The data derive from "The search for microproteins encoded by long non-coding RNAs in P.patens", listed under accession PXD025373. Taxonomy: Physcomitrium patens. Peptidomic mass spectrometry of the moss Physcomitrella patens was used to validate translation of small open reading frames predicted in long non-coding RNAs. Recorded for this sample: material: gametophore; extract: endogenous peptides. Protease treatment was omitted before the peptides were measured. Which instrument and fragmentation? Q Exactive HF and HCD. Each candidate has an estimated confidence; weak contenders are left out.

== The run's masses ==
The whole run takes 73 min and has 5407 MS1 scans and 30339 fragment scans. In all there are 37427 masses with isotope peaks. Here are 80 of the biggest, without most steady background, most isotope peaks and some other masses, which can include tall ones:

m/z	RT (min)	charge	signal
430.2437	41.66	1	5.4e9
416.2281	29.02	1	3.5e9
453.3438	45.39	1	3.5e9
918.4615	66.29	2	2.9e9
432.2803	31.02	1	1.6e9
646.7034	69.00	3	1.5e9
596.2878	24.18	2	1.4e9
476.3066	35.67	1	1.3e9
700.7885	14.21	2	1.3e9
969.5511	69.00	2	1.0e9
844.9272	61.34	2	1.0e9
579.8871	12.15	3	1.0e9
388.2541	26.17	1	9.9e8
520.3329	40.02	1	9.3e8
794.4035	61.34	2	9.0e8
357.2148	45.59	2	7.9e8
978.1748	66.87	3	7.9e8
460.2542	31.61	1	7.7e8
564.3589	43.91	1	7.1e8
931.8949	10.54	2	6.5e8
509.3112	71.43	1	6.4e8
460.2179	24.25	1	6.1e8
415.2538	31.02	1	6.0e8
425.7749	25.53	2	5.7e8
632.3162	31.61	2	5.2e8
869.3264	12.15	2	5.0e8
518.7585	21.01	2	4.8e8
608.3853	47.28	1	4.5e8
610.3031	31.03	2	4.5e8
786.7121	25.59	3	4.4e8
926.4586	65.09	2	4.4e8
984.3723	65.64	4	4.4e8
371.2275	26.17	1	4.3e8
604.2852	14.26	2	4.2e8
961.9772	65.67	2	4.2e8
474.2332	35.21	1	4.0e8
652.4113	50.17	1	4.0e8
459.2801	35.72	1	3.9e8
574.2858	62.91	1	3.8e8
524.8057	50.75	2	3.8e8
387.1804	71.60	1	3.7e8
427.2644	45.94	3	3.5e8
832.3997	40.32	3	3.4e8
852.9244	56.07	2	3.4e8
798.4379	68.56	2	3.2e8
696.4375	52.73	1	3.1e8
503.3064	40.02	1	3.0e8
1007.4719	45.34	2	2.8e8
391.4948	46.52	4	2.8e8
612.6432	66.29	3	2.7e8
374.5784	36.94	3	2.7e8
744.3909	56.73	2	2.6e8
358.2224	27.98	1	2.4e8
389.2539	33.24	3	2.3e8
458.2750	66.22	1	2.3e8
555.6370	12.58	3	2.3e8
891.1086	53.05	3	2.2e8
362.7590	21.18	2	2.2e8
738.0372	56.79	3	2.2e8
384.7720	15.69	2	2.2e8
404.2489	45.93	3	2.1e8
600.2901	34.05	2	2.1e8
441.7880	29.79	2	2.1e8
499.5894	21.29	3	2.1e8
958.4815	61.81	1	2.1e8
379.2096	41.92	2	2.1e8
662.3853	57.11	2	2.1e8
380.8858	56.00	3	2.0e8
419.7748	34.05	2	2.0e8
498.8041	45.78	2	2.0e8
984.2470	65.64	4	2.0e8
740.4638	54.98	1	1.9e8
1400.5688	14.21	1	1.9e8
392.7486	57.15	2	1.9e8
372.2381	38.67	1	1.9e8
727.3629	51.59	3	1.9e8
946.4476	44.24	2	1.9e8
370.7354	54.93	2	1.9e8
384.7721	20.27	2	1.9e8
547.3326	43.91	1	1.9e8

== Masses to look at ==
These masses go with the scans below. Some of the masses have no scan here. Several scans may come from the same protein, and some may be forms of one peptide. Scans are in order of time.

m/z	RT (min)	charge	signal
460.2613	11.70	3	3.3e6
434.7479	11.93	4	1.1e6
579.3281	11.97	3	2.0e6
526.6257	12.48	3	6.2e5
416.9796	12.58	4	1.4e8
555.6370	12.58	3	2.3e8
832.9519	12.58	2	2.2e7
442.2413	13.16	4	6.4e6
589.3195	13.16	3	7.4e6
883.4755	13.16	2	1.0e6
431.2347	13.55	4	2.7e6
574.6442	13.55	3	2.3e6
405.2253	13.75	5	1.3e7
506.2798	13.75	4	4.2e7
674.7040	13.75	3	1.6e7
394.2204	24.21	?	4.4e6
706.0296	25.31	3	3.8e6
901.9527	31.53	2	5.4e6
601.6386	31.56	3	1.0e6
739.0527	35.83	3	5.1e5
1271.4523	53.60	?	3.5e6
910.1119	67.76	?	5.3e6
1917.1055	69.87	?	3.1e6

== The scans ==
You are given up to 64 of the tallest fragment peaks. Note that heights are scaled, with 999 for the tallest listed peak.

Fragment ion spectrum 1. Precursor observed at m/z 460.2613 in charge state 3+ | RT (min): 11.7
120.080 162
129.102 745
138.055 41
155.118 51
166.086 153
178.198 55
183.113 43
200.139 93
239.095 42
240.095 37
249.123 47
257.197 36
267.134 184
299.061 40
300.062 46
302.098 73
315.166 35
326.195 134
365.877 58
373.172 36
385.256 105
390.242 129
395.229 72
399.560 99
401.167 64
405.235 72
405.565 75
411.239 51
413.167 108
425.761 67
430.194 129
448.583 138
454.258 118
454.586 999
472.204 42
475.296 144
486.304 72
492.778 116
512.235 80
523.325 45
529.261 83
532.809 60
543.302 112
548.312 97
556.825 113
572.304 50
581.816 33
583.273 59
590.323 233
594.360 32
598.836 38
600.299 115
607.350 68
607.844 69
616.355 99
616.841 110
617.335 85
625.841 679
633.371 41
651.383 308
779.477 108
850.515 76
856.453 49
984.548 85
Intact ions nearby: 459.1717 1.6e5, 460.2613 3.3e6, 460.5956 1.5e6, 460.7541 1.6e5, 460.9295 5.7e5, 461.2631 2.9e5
Top hit: KADDVAKGAKKTF [near certain]
Fragment assignments:
120.080  imm. F
166.086  y1
183.113  b2-NH3
200.139  b2
249.123  y2-H2O
257.197  int KK
267.134  y2
302.098  int ADD
315.166  b3
326.195  y6++
385.256  int KGAK
390.242  y7++
395.229  y3
401.167  int ADDV
413.167  b4-NH3
425.761  y8++
430.194  b4
454.258  parent-H2O+++
454.586  parent-NH3+++
475.296  y9++
492.778  b10++
512.235  b5-NH3
523.325  y4
529.261  b5
532.809  y10++
548.312  b11-NH3++
556.825  b11++
572.304  a6
583.273  b6-NH3
590.323  y11++
594.360  y5
598.836  b12-NH3++
600.299  b6
607.350  b12++
616.841  y12-H2O++
625.841  y12++
633.371  y6-H2O
651.383  y6
779.477  y7
850.515  y8
856.453  b9
984.548  b10

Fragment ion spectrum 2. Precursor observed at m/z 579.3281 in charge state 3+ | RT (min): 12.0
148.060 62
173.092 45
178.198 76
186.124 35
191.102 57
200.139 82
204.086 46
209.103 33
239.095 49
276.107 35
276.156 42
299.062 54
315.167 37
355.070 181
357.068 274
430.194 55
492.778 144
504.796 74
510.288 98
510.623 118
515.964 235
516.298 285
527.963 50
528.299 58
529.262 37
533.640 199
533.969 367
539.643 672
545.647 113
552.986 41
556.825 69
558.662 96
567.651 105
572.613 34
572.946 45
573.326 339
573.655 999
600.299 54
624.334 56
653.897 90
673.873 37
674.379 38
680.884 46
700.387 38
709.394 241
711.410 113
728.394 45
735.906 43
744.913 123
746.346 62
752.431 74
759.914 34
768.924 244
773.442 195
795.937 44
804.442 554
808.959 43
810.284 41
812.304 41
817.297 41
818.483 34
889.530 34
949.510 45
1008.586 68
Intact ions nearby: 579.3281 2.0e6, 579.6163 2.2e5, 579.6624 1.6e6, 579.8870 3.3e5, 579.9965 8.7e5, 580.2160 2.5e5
Relative to scan 1, this peptide measures about 357.20 Da heavier. Shared peaks include scan 1's b2, b3, b4, b5, b6, b10++ and b11++. Shifted by that mass, divided by the ion's charge: scan 1's y2 to 624.334 (y6 here), y3 to 752.431 (y7 here), y6 to 1008.586 (y10 here), y6++ to 504.796 (y10++ here), y9++ to 653.897 (y13++ here).
Top hit: KADDVAKGAKKTFGKAT [near certain]
Fragment assignments:
173.092  y2-H2O
186.124  int KG
191.102  y2
200.139  b2
315.167  b3
430.194  b4
492.778  b10++
504.796  y10++
529.262  b5
556.825  b11++
573.326  parent-H2O+++
573.655  parent-NH3+++
600.299  b6
624.334  y6
653.897  y13++
680.884  b13++
700.387  b14-H2O++
709.394  b14++
711.410  y14++
728.394  b7
752.431  y7
759.914  y15-H2O++
768.924  y15++
773.442  b15++
804.442  y16++
808.959  b16++
1008.586  y10

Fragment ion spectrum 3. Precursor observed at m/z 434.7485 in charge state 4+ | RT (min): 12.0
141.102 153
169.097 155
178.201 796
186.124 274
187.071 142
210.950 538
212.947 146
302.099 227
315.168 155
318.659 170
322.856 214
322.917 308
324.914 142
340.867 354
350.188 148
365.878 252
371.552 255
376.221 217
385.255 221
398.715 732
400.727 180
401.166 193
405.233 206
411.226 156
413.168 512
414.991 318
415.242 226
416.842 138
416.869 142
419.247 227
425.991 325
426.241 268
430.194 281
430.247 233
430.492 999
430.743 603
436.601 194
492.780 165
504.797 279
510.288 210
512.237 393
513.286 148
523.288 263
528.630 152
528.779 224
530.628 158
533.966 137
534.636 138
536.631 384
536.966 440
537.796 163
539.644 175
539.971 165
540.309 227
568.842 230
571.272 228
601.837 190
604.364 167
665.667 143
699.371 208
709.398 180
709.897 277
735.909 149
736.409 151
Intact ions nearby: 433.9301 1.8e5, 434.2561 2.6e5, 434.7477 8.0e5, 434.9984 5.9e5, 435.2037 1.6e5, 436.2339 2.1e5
The same neutral mass as scan 2, at another charge and at about the same time. The peaks in common include scan 2's b3, b4, b10++, b14++ and y10++.
Top hit: KADDVAKGAKKTFGKAT [near certain]
Fragment assignments:
302.099  int ADD
315.168  b3
371.552  b11+++
376.221  y4
385.255  int KGAK
401.166  int ADDV
405.233  b12+++
413.168  b4-NH3
430.194  b4
430.247  parent-H2O++++
430.492  parent-NH3++++
430.743  parent-NH3++++ isotope
492.780  b10++
504.797  y10++
512.237  b5-NH3
523.288  y5
536.631  y16+++
536.966  y16+++ isotope
539.644  b16+++
568.842  y11++
604.364  y12++
709.398  b14++
709.897  b14++ isotope

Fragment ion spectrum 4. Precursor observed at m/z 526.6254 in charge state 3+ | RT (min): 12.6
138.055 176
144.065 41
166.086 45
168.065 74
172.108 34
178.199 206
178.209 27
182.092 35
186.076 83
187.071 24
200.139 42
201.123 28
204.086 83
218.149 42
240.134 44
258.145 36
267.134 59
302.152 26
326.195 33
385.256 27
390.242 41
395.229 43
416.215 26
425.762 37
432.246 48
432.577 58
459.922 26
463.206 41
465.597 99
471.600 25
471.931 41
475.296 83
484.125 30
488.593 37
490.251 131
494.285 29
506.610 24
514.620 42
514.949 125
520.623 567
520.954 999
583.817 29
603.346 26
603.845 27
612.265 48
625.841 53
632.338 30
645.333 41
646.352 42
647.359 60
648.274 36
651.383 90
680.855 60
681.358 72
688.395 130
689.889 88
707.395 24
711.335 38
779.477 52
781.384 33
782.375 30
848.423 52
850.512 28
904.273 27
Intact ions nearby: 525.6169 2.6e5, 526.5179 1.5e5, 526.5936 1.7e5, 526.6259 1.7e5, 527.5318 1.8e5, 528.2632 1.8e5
Relative to scan 1, this peptide measures about 199.09 Da heavier. Recurring here: that scan's y6, y6++, y7, y7++, y8, y8++, y9++ and y12++.
Top hit: QAKADDVAKGAKKTF [near certain]
Fragment assignments:
166.086  y1
172.108  a2
182.092  b2-H2O
187.071  int AD
200.139  int AK
267.134  y2
326.195  y6++
385.256  int KGAK
390.242  y7++
395.229  y3
425.762  y8++
475.296  y9++
520.623  parent-H2O+++
520.954  parent-NH3+++
583.817  b12-NH3++
612.265  b6-NH3
625.841  y12++
651.383  y6
689.889  y13++
711.335  b7-NH3
779.477  y7
781.384  b8-H2O
782.375  b8-NH3
850.512  y8

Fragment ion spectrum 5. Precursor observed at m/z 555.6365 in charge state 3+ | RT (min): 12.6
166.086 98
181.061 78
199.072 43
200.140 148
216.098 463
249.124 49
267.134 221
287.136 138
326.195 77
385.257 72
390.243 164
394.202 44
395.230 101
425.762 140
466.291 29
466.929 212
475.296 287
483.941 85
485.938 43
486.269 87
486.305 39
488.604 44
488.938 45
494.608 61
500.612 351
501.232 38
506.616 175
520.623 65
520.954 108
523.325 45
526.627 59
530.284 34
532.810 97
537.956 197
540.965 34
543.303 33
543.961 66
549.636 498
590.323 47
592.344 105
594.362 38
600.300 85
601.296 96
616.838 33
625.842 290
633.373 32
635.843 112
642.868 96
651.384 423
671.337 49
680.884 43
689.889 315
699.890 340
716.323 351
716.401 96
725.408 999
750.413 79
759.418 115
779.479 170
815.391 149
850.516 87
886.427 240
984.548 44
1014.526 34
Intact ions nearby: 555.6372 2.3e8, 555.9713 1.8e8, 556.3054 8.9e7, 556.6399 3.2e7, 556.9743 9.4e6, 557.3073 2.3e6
Compared with scan 4, this peptide measures about 87.03 Da heavier. Shared peaks include that scan's y6++, y7, y7++, y8, y8++, y9++, y12++ and y13++.
Top hit: SQAKADDVAKGAKKTF [near certain]
Fragment assignments:
166.086  y1
199.072  b2-NH3
200.140  int AK
216.098  b2
249.124  y2-H2O
267.134  y2
287.136  b3
326.195  y6++
385.257  int KGAK
390.243  y7++
395.230  y3
425.762  y8++
466.291  y9-H2O++
475.296  y9++
483.941  y14+++
486.269  b5
523.325  y4
526.627  y15+++
532.810  y10++
549.636  parent-H2O+++
590.323  y11++
594.362  y5
601.296  b6
616.838  y12-H2O++
625.842  y12++
633.373  y6-H2O
635.843  b13++
651.384  y6
680.884  y13-H2O++
689.889  y13++
699.890  b14++
716.323  b7
716.401  y14-H2O++
725.408  y14++
750.413  b15++
779.479  y7
815.391  b8
850.516  y8
886.427  b9
1014.526  b10

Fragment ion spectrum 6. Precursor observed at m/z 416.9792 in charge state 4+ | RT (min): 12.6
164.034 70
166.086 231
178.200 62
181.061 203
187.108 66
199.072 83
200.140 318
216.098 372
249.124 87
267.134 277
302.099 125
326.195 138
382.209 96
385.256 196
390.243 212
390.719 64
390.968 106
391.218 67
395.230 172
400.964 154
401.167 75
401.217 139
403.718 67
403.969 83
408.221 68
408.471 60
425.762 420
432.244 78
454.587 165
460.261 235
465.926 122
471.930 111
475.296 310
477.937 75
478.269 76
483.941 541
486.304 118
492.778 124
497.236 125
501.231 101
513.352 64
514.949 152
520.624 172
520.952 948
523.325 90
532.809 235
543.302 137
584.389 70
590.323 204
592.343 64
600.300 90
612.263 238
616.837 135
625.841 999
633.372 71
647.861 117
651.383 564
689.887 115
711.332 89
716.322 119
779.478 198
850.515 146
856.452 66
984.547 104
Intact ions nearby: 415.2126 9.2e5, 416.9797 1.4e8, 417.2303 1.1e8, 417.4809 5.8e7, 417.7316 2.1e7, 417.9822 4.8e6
The same neutral mass as scan 5, in a different charge state and at about the same time. Recurring here: scan 5's y8, y8++, y9++, y10++, y11++, y12++, y13++ and y14+++.
Top hit: SQAKADDVAKGAKKTF [near certain]
Fragment assignments:
166.086  y1
199.072  b2-NH3
200.140  int AK
216.098  b2
249.124  y2-H2O
267.134  y2
302.099  int ADD
326.195  y6++
385.256  int KGAK
390.243  y7++
395.230  y3
401.167  int ADDV
425.762  y8++
460.261  y13+++
475.296  y9++
483.941  y14+++
523.325  y4
532.809  y10++
590.323  y11++
616.837  y12-H2O++
625.841  y12++
633.372  y6-H2O
651.383  y6
689.887  y13++
716.322  b7
779.478  y7
850.515  y8

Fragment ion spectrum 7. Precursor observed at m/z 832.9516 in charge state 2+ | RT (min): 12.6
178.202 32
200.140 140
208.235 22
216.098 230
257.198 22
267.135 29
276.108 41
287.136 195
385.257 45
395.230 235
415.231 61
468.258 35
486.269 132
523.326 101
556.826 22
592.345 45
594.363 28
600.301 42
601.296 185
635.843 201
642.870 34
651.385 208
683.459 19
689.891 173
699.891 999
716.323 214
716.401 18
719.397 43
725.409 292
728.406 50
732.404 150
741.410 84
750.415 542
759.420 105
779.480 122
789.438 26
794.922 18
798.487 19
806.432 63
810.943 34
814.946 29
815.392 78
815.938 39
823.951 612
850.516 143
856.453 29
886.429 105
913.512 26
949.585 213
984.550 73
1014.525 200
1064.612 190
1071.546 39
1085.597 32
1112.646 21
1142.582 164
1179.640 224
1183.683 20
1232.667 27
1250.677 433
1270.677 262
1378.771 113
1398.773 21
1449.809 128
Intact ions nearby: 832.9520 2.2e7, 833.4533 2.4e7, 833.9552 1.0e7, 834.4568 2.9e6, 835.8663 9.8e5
The same neutral mass as scan 6, in a different charge state and at about the same time. Recurring here: scan 6's b7, y2, y3, y4, y6, y7, y8 and y13++.
Top hit: SQAKADDVAKGAKKTF [near certain]
Fragment assignments:
200.140  int AK
216.098  b2
257.198  int KK
267.135  y2
287.136  b3
385.257  int KGAK
395.230  y3
415.231  b4
468.258  b5-H2O
486.269  b5
523.326  y4
594.363  y5
601.296  b6
635.843  b13++
651.385  y6
689.891  y13++
699.891  b14++
716.323  b7
716.401  y14-H2O++
725.409  y14++
741.410  b15-H2O++
750.415  b15++
779.480  y7
789.438  y15++
815.392  b8
823.951  parent-H2O++
850.516  y8
886.429  b9
949.585  y9
1014.525  b10
1064.612  y10
1071.546  b11
1142.582  b12
1179.640  y11
1232.667  y12-H2O
1250.677  y12
1270.677  b13
1378.771  y13
1398.773  b14
1449.809  y14

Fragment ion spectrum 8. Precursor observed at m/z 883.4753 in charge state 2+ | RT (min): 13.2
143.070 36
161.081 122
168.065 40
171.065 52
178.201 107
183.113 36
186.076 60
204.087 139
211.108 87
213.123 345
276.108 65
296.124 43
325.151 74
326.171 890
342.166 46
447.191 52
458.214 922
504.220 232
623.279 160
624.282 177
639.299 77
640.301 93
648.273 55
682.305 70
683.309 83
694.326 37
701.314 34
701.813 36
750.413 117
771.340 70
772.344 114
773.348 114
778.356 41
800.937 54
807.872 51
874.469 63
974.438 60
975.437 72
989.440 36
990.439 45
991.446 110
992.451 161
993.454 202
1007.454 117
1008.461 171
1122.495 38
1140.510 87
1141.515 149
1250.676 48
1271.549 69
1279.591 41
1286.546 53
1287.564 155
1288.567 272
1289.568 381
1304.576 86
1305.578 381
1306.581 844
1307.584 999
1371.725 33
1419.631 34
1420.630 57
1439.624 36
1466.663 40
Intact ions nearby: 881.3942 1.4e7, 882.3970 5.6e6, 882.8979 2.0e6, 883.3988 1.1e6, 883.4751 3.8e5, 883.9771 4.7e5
Compared with scan 7, the neutral mass is about 101.05 Da heavier. The peaks in common include that scan's y12. Moved by the same mass, divided by the ion's charge: that scan's b13 to 1371.725 (b14 here), b14++ to 750.413 (b15++ here), b15++ to 800.937 (b16++ here).
Top hit: TSQAKADDVAKGAKKTF [very likely]
Fragment assignments:
750.413  b15++
800.937  b16++
874.469  parent-H2O++
1250.676  y12
1371.725  b14

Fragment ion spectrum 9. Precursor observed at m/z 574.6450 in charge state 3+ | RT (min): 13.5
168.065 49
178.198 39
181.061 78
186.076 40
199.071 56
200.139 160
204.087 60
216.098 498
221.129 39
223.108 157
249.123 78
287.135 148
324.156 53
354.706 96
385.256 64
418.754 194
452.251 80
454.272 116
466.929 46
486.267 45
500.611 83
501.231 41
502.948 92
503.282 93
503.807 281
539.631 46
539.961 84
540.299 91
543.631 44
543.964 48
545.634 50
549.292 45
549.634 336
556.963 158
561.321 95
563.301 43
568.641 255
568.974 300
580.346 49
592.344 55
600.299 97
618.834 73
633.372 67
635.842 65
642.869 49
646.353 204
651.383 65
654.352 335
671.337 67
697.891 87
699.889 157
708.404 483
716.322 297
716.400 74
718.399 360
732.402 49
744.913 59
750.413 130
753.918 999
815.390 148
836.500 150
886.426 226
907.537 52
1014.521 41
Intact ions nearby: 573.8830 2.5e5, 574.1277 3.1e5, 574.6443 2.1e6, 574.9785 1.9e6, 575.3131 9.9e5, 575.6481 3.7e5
Compared with scan 7, this peptide measures about 57.02 Da heavier. Shared peaks include that scan's b5, b7, b8, b9, b10, b13++, b14++ and b15++. Moved by the same mass: scan 7's y2 to 324.156 (y3 here), y3 to 452.251 (y4 here), y4 to 580.346 (y5 here), y5 to 651.383 (y6 here), y6 to 708.404 (y7 here).
Top hit: SQAKADDVAKGAKKTFG [near certain]
Fragment assignments:
199.071  b2-NH3
200.139  int AK
216.098  b2
221.129  int TF-CO
223.108  y2
249.123  int TF
287.135  b3
324.156  y3
354.706  y7++
385.256  int KGAK
418.754  y8++
452.251  y4
454.272  y9++
486.267  b5
502.948  y15+++
503.282  y15+++ isotope
503.807  y10++
545.634  y16+++
561.321  y11++
568.641  parent-H2O+++
568.974  parent-NH3+++
580.346  y5
618.834  y12++
633.372  y6-H2O
635.842  b13++
651.383  y6
654.352  y13++
699.889  b14++
708.404  y7
716.322  b7
718.399  y14++
744.913  y15-H2O++
750.413  b15++
753.918  y15++
815.390  b8
836.500  y8
886.426  b9
907.537  y9
1014.521  b10

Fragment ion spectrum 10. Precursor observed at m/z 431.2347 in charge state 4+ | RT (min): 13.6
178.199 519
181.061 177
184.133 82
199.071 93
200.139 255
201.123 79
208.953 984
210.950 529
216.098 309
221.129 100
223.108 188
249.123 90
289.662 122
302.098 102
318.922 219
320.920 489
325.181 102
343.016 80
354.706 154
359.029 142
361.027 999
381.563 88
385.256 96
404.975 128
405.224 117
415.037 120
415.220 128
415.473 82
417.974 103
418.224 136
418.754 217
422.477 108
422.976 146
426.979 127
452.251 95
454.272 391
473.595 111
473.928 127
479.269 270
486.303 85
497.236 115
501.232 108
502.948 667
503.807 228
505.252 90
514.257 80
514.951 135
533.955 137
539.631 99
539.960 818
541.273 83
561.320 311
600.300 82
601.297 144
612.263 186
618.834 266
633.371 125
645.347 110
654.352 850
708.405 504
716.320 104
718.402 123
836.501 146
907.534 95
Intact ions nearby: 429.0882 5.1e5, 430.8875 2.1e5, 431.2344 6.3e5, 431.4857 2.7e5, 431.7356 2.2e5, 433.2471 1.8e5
Same neutral mass as scan 9, at another charge and at about the same time. Shared peaks include that scan's y9, y9++, y10++, y11++, y12++, y13++, y14++ and y15+++.
Top hit: SQAKADDVAKGAKKTFG [near certain]
Fragment assignments:
199.071  b2-NH3
216.098  b2
223.108  y2
302.098  int ADD
354.706  y7++
385.256  int KGAK
418.754  y8++
426.979  parent-NH3++++
452.251  y4
454.272  y9++
479.269  y14+++
502.948  y15+++
503.807  y10++
561.320  y11++
601.297  b6
618.834  y12++
633.371  y6-H2O
645.347  y13-H2O++
654.352  y13++
708.405  y7
716.320  b7
718.402  y14++
836.501  y8
907.534  y9

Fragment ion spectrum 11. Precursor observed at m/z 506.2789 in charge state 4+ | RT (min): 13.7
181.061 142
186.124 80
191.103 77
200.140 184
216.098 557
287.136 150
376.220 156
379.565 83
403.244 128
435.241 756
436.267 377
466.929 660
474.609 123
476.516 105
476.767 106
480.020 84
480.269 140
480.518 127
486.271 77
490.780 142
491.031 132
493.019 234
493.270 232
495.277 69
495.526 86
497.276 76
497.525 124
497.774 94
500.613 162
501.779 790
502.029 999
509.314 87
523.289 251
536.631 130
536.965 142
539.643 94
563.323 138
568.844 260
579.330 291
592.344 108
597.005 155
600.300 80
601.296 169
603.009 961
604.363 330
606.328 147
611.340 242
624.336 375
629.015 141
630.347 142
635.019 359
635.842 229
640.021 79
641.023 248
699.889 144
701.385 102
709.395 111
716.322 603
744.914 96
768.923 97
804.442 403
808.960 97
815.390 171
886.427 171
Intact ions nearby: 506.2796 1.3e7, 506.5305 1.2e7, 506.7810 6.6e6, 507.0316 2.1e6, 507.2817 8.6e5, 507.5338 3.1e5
Relative to scan 3, this peptide measures about 286.12 Da heavier. Shared peaks include scan 3's y4, y5, y11++, y12++ and y16+++. Moved by the same mass, divided by the ion's charge: scan 3's b3 to 601.296 (b6 here), b4 to 716.322 (b7 here), b10++ to 635.842 (b13++ here), b11+++ to 466.929 (b14+++ here), b12+++ to 500.613 (b15+++ here).
Top hit: SQAKADDVAKGAKKTFGKAT [near certain]
Fragment assignments:
186.124  int KG
191.103  y2
200.140  int AK
216.098  b2
287.136  b3
376.220  y4
379.565  y11+++
403.244  y12+++
436.267  y13+++
466.929  b14+++
474.609  y14+++
486.271  b5
500.613  b15+++
501.779  parent-H2O++++
502.029  parent-NH3++++
523.289  y5
536.631  y16+++
536.965  y16+++ isotope
568.844  y11++
579.330  y17+++
601.296  b6
603.009  y18+++
604.363  y12++
606.328  y6-H2O
611.340  b18+++
624.336  y6
635.019  b19+++
635.842  b13++
699.889  b14++
716.322  b7
768.923  y15++
804.442  y16++
815.390  b8
886.427  b9

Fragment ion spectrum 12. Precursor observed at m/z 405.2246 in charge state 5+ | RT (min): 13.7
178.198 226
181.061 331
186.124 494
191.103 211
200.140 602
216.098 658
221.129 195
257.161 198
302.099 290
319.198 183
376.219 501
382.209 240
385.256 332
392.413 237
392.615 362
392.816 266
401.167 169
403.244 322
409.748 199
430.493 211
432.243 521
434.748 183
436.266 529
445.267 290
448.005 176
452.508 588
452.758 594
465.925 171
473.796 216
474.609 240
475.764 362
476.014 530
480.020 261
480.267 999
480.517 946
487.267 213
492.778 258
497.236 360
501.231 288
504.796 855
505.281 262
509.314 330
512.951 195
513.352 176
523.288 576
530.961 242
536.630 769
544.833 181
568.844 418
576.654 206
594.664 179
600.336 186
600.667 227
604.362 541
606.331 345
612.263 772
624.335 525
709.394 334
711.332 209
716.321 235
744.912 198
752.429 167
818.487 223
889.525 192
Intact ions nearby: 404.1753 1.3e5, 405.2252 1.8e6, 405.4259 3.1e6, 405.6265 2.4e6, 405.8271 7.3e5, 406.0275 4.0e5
Same neutral mass as scan 11, in a different charge state and at about the same time. Shared peaks include scan 11's y5, y6, y11++, y12++, y12+++, y13+++, y14+++ and y16+++.
Top hit: SQAKADDVAKGAKKTFGKAT [near certain]
Fragment assignments:
191.103  y2
216.098  b2
257.161  int AKG
302.099  int ADD
319.198  y3
376.219  y4
385.256  int KGAK
401.167  int ADDV
403.244  y12+++
436.266  y13+++
474.609  y14+++
504.796  y10++
505.281  y5-H2O
512.951  y15+++
523.288  y5
536.630  y16+++
568.844  y11++
604.362  y12++
606.331  y6-H2O
624.335  y6
716.321  b7
752.429  y7

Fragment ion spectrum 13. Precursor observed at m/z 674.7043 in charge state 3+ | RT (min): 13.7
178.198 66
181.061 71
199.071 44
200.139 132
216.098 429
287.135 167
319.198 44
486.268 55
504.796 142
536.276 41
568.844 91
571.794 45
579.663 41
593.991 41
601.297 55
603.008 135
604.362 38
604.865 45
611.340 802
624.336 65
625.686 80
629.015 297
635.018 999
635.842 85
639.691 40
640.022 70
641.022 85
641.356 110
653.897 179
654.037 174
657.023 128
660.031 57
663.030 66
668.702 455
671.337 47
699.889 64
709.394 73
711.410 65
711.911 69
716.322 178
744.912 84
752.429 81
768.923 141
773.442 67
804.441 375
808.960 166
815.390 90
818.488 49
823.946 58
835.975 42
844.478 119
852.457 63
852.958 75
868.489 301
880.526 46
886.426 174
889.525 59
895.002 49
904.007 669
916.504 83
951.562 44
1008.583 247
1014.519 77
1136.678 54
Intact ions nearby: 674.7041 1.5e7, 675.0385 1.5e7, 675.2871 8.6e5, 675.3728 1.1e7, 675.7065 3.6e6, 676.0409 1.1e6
The same neutral mass as scan 12, in a different charge state and at about the same time. Recurring here: that scan's b2, b7, y3, y6, y7, y10++, y11++ and y12++.
Top hit: SQAKADDVAKGAKKTFGKAT [near certain]
Fragment assignments:
199.071  b2-NH3
200.139  int AK
216.098  b2
287.135  b3
319.198  y3
486.268  b5
504.796  y10++
536.276  b11++
568.844  y11++
571.794  b12++
601.297  b6
603.008  y18+++
604.362  y12++
604.865  y12++ isotope
624.336  y6
635.842  b13++
653.897  y13++
668.702  parent-H2O+++
699.889  b14++
711.410  y14++
711.911  y14++ isotope
716.322  b7
752.429  y7
768.923  y15++
804.441  y16++
815.390  b8
823.946  b16++
852.457  b17++
852.958  b17++ isotope
868.489  y17++
880.526  y8
886.426  b9
895.002  y18-H2O++
904.007  y18++
916.504  b18++
951.562  y9
1008.583  y10
1014.519  b10
1136.678  y11

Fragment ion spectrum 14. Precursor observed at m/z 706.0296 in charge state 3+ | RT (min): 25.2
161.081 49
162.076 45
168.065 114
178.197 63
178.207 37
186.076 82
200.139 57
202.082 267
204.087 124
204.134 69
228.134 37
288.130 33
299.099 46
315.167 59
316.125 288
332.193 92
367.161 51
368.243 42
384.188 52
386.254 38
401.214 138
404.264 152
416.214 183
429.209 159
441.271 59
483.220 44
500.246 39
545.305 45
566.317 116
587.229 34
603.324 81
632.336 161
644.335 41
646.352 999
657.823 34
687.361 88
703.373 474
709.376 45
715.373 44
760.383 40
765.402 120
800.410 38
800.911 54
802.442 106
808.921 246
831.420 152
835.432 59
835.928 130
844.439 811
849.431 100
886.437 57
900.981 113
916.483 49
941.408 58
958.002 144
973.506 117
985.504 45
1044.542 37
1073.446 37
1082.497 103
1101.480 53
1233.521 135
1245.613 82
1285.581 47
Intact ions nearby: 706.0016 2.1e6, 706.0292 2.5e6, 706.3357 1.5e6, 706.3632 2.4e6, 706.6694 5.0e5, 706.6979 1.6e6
Top hit: SNNIASGVKSNAGNVASNVQGK [near certain]
Fragment assignments:
200.139  int NI-CO
202.082  b2
204.134  y2
228.134  int NI
288.130  a3
299.099  b3-NH3
315.167  y3-NH3
316.125  b3
332.193  y3
401.214  a4
429.209  b4
483.220  b5-NH3
500.246  b5
545.305  y5
632.336  y6
657.823  b14++
687.361  y14++
703.373  y7
765.402  y16++
800.410  y17-NH3++
800.911  y17-NH3++ isotope
802.442  y8
808.921  y17++
835.432  y18-H2O++
835.928  y18-NH3++
844.439  y18++
900.981  y19++
916.483  y9
958.002  y20++
973.506  y10
1044.542  y11
1245.613  y13

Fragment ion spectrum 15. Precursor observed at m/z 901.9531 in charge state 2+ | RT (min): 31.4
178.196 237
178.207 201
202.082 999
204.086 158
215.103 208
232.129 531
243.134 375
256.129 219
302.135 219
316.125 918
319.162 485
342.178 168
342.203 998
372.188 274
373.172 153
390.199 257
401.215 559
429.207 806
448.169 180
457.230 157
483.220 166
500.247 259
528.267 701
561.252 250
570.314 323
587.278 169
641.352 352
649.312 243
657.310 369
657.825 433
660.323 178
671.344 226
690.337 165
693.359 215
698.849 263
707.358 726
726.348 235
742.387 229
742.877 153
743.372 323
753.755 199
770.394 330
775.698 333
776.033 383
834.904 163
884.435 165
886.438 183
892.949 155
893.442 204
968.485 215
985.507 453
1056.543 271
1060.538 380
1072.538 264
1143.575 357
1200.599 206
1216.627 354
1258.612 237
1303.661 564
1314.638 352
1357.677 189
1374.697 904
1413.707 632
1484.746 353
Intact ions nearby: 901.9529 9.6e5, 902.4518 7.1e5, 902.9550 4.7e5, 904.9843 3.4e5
Against scan 14, this peptide measures about 313.18 Da lighter. The peaks in common include that scan's b2, b3, b4, b5 and b14++. Moved by the same mass: that scan's y5 to 232.129 (y2 here), y6 to 319.162 (y3 here), y7 to 390.199 (y4 here).
Top hit: SNNIASGVKSNAGNVASNV [near certain]
Fragment assignments:
202.082  b2
215.103  y2-NH3
232.129  y2
302.135  y3-NH3
316.125  b3
319.162  y3
342.178  int NNI
372.188  y4-H2O
373.172  y4-NH3
390.199  y4
401.215  a4
429.207  b4
483.220  b5-NH3
500.247  b5
587.278  b6
649.312  b14-NH3++
657.825  b14++
698.849  b15-NH3++
707.358  b15++
726.348  b8-NH3
742.877  b16++
743.372  b8
834.904  b18-NH3++
892.949  parent-H2O++
893.442  parent-NH3++
1060.538  y11
1072.538  b11
1143.575  b12
1200.599  b13
1216.627  y13
1303.661  y14
1314.638  b14
1357.677  y15-NH3
1374.697  y15
1413.707  b15
1484.746  b16

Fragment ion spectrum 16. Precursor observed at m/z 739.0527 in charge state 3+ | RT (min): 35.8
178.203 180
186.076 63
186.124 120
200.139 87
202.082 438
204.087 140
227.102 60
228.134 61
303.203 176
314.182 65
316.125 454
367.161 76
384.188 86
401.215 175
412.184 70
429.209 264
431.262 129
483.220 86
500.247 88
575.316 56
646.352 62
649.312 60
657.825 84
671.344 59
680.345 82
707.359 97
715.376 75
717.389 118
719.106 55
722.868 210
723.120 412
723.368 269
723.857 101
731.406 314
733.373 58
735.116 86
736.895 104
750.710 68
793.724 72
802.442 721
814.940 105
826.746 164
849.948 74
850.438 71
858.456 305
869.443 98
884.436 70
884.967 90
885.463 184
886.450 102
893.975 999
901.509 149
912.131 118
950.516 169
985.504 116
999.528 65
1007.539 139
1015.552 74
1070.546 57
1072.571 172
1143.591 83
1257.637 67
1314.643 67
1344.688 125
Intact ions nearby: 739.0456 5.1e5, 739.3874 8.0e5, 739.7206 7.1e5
Compared with scan 14, this peptide measures about 99.07 Da heavier. Recurring here: scan 14's b2, b3, b4, b5 and b14++. Shifted by that mass: scan 14's y2 to 303.203 (y3 here), y3 to 431.262 (y4 here), y6 to 731.406 (y7 here), y7 to 802.442 (y8 here), y8 to 901.509 (y9 here).
Top hit: SNNIASGVKSNAGNVASNVQGKV [near certain]
Fragment assignments:
186.124  int GK
200.139  int NI-CO
202.082  b2
228.134  int NI
303.203  y3
314.182  int QGK
316.125  b3
401.215  a4
412.184  b4-NH3
429.209  b4
431.262  y4
483.220  b5-NH3
500.247  b5
649.312  b14-NH3++
657.825  b14++
707.359  b15++
731.406  y7
733.373  parent-NH3+++
736.895  y15++
802.442  y8
814.940  y17++
849.948  y18-NH3++
858.456  y18++
884.436  b19-NH3++
884.967  y19-H2O++
885.463  y19-NH3++
893.975  y19++
901.509  y9
950.516  y20++
1007.539  y21++
1015.552  y10
1072.571  y11
1314.643  b14
1344.688  y14

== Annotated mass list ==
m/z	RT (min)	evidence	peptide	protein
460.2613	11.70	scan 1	KADDVAKGAKKTF	Uncharacterized protein (A9RJU4)
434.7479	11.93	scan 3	KADDVAKGAKKTFGKAT	Uncharacterized protein (A9RJU4)
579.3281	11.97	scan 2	KADDVAKGAKKTFGKAT	Uncharacterized protein (A9RJU4)
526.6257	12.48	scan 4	QAKADDVAKGAKKTF	Uncharacterized protein (A9RJU4)
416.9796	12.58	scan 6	SQAKADDVAKGAKKTF	Uncharacterized protein (A9RJU4)
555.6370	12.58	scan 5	SQAKADDVAKGAKKTF	Uncharacterized protein (A9RJU4)
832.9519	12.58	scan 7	SQAKADDVAKGAKKTF	Uncharacterized protein (A9RJU4)
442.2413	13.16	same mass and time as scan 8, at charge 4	TSQAKADDVAKGAKKTF	Uncharacterized protein (A9RJU4)
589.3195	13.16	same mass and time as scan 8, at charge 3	TSQAKADDVAKGAKKTF	Uncharacterized protein (A9RJU4)
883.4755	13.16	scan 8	TSQAKADDVAKGAKKTF	Uncharacterized protein (A9RJU4)
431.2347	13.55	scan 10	SQAKADDVAKGAKKTFG	Uncharacterized protein (A9RJU4)
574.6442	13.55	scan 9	SQAKADDVAKGAKKTFG	Uncharacterized protein (A9RJU4)
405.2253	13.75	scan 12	SQAKADDVAKGAKKTFGKAT	Uncharacterized protein (A9RJU4)
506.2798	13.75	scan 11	SQAKADDVAKGAKKTFGKAT	Uncharacterized protein (A9RJU4)
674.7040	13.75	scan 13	SQAKADDVAKGAKKTFGKAT	Uncharacterized protein (A9RJU4)
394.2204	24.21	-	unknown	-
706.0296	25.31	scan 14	SNNIASGVKSNAGNVASNVQGK	Uncharacterized protein (A9RJU4)
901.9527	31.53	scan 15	SNNIASGVKSNAGNVASNV	Uncharacterized protein (A9RJU4)
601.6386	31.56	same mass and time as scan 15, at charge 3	SNNIASGVKSNAGNVASNV	Uncharacterized protein (A9RJU4)
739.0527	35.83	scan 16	SNNIASGVKSNAGNVASNVQGKV	Uncharacterized protein (A9RJU4)
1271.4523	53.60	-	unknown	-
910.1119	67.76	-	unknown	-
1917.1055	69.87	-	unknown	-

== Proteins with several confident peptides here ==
- Scans 1, 2, 3, 4, 5, 6, 7, 8, 9, 10, 11, 12, 13, 14, 15 and 16: 10 peptides of Uncharacterized protein (LOC112281944, A9RJU4). These scans cover residues 193-236 of its 279 residues.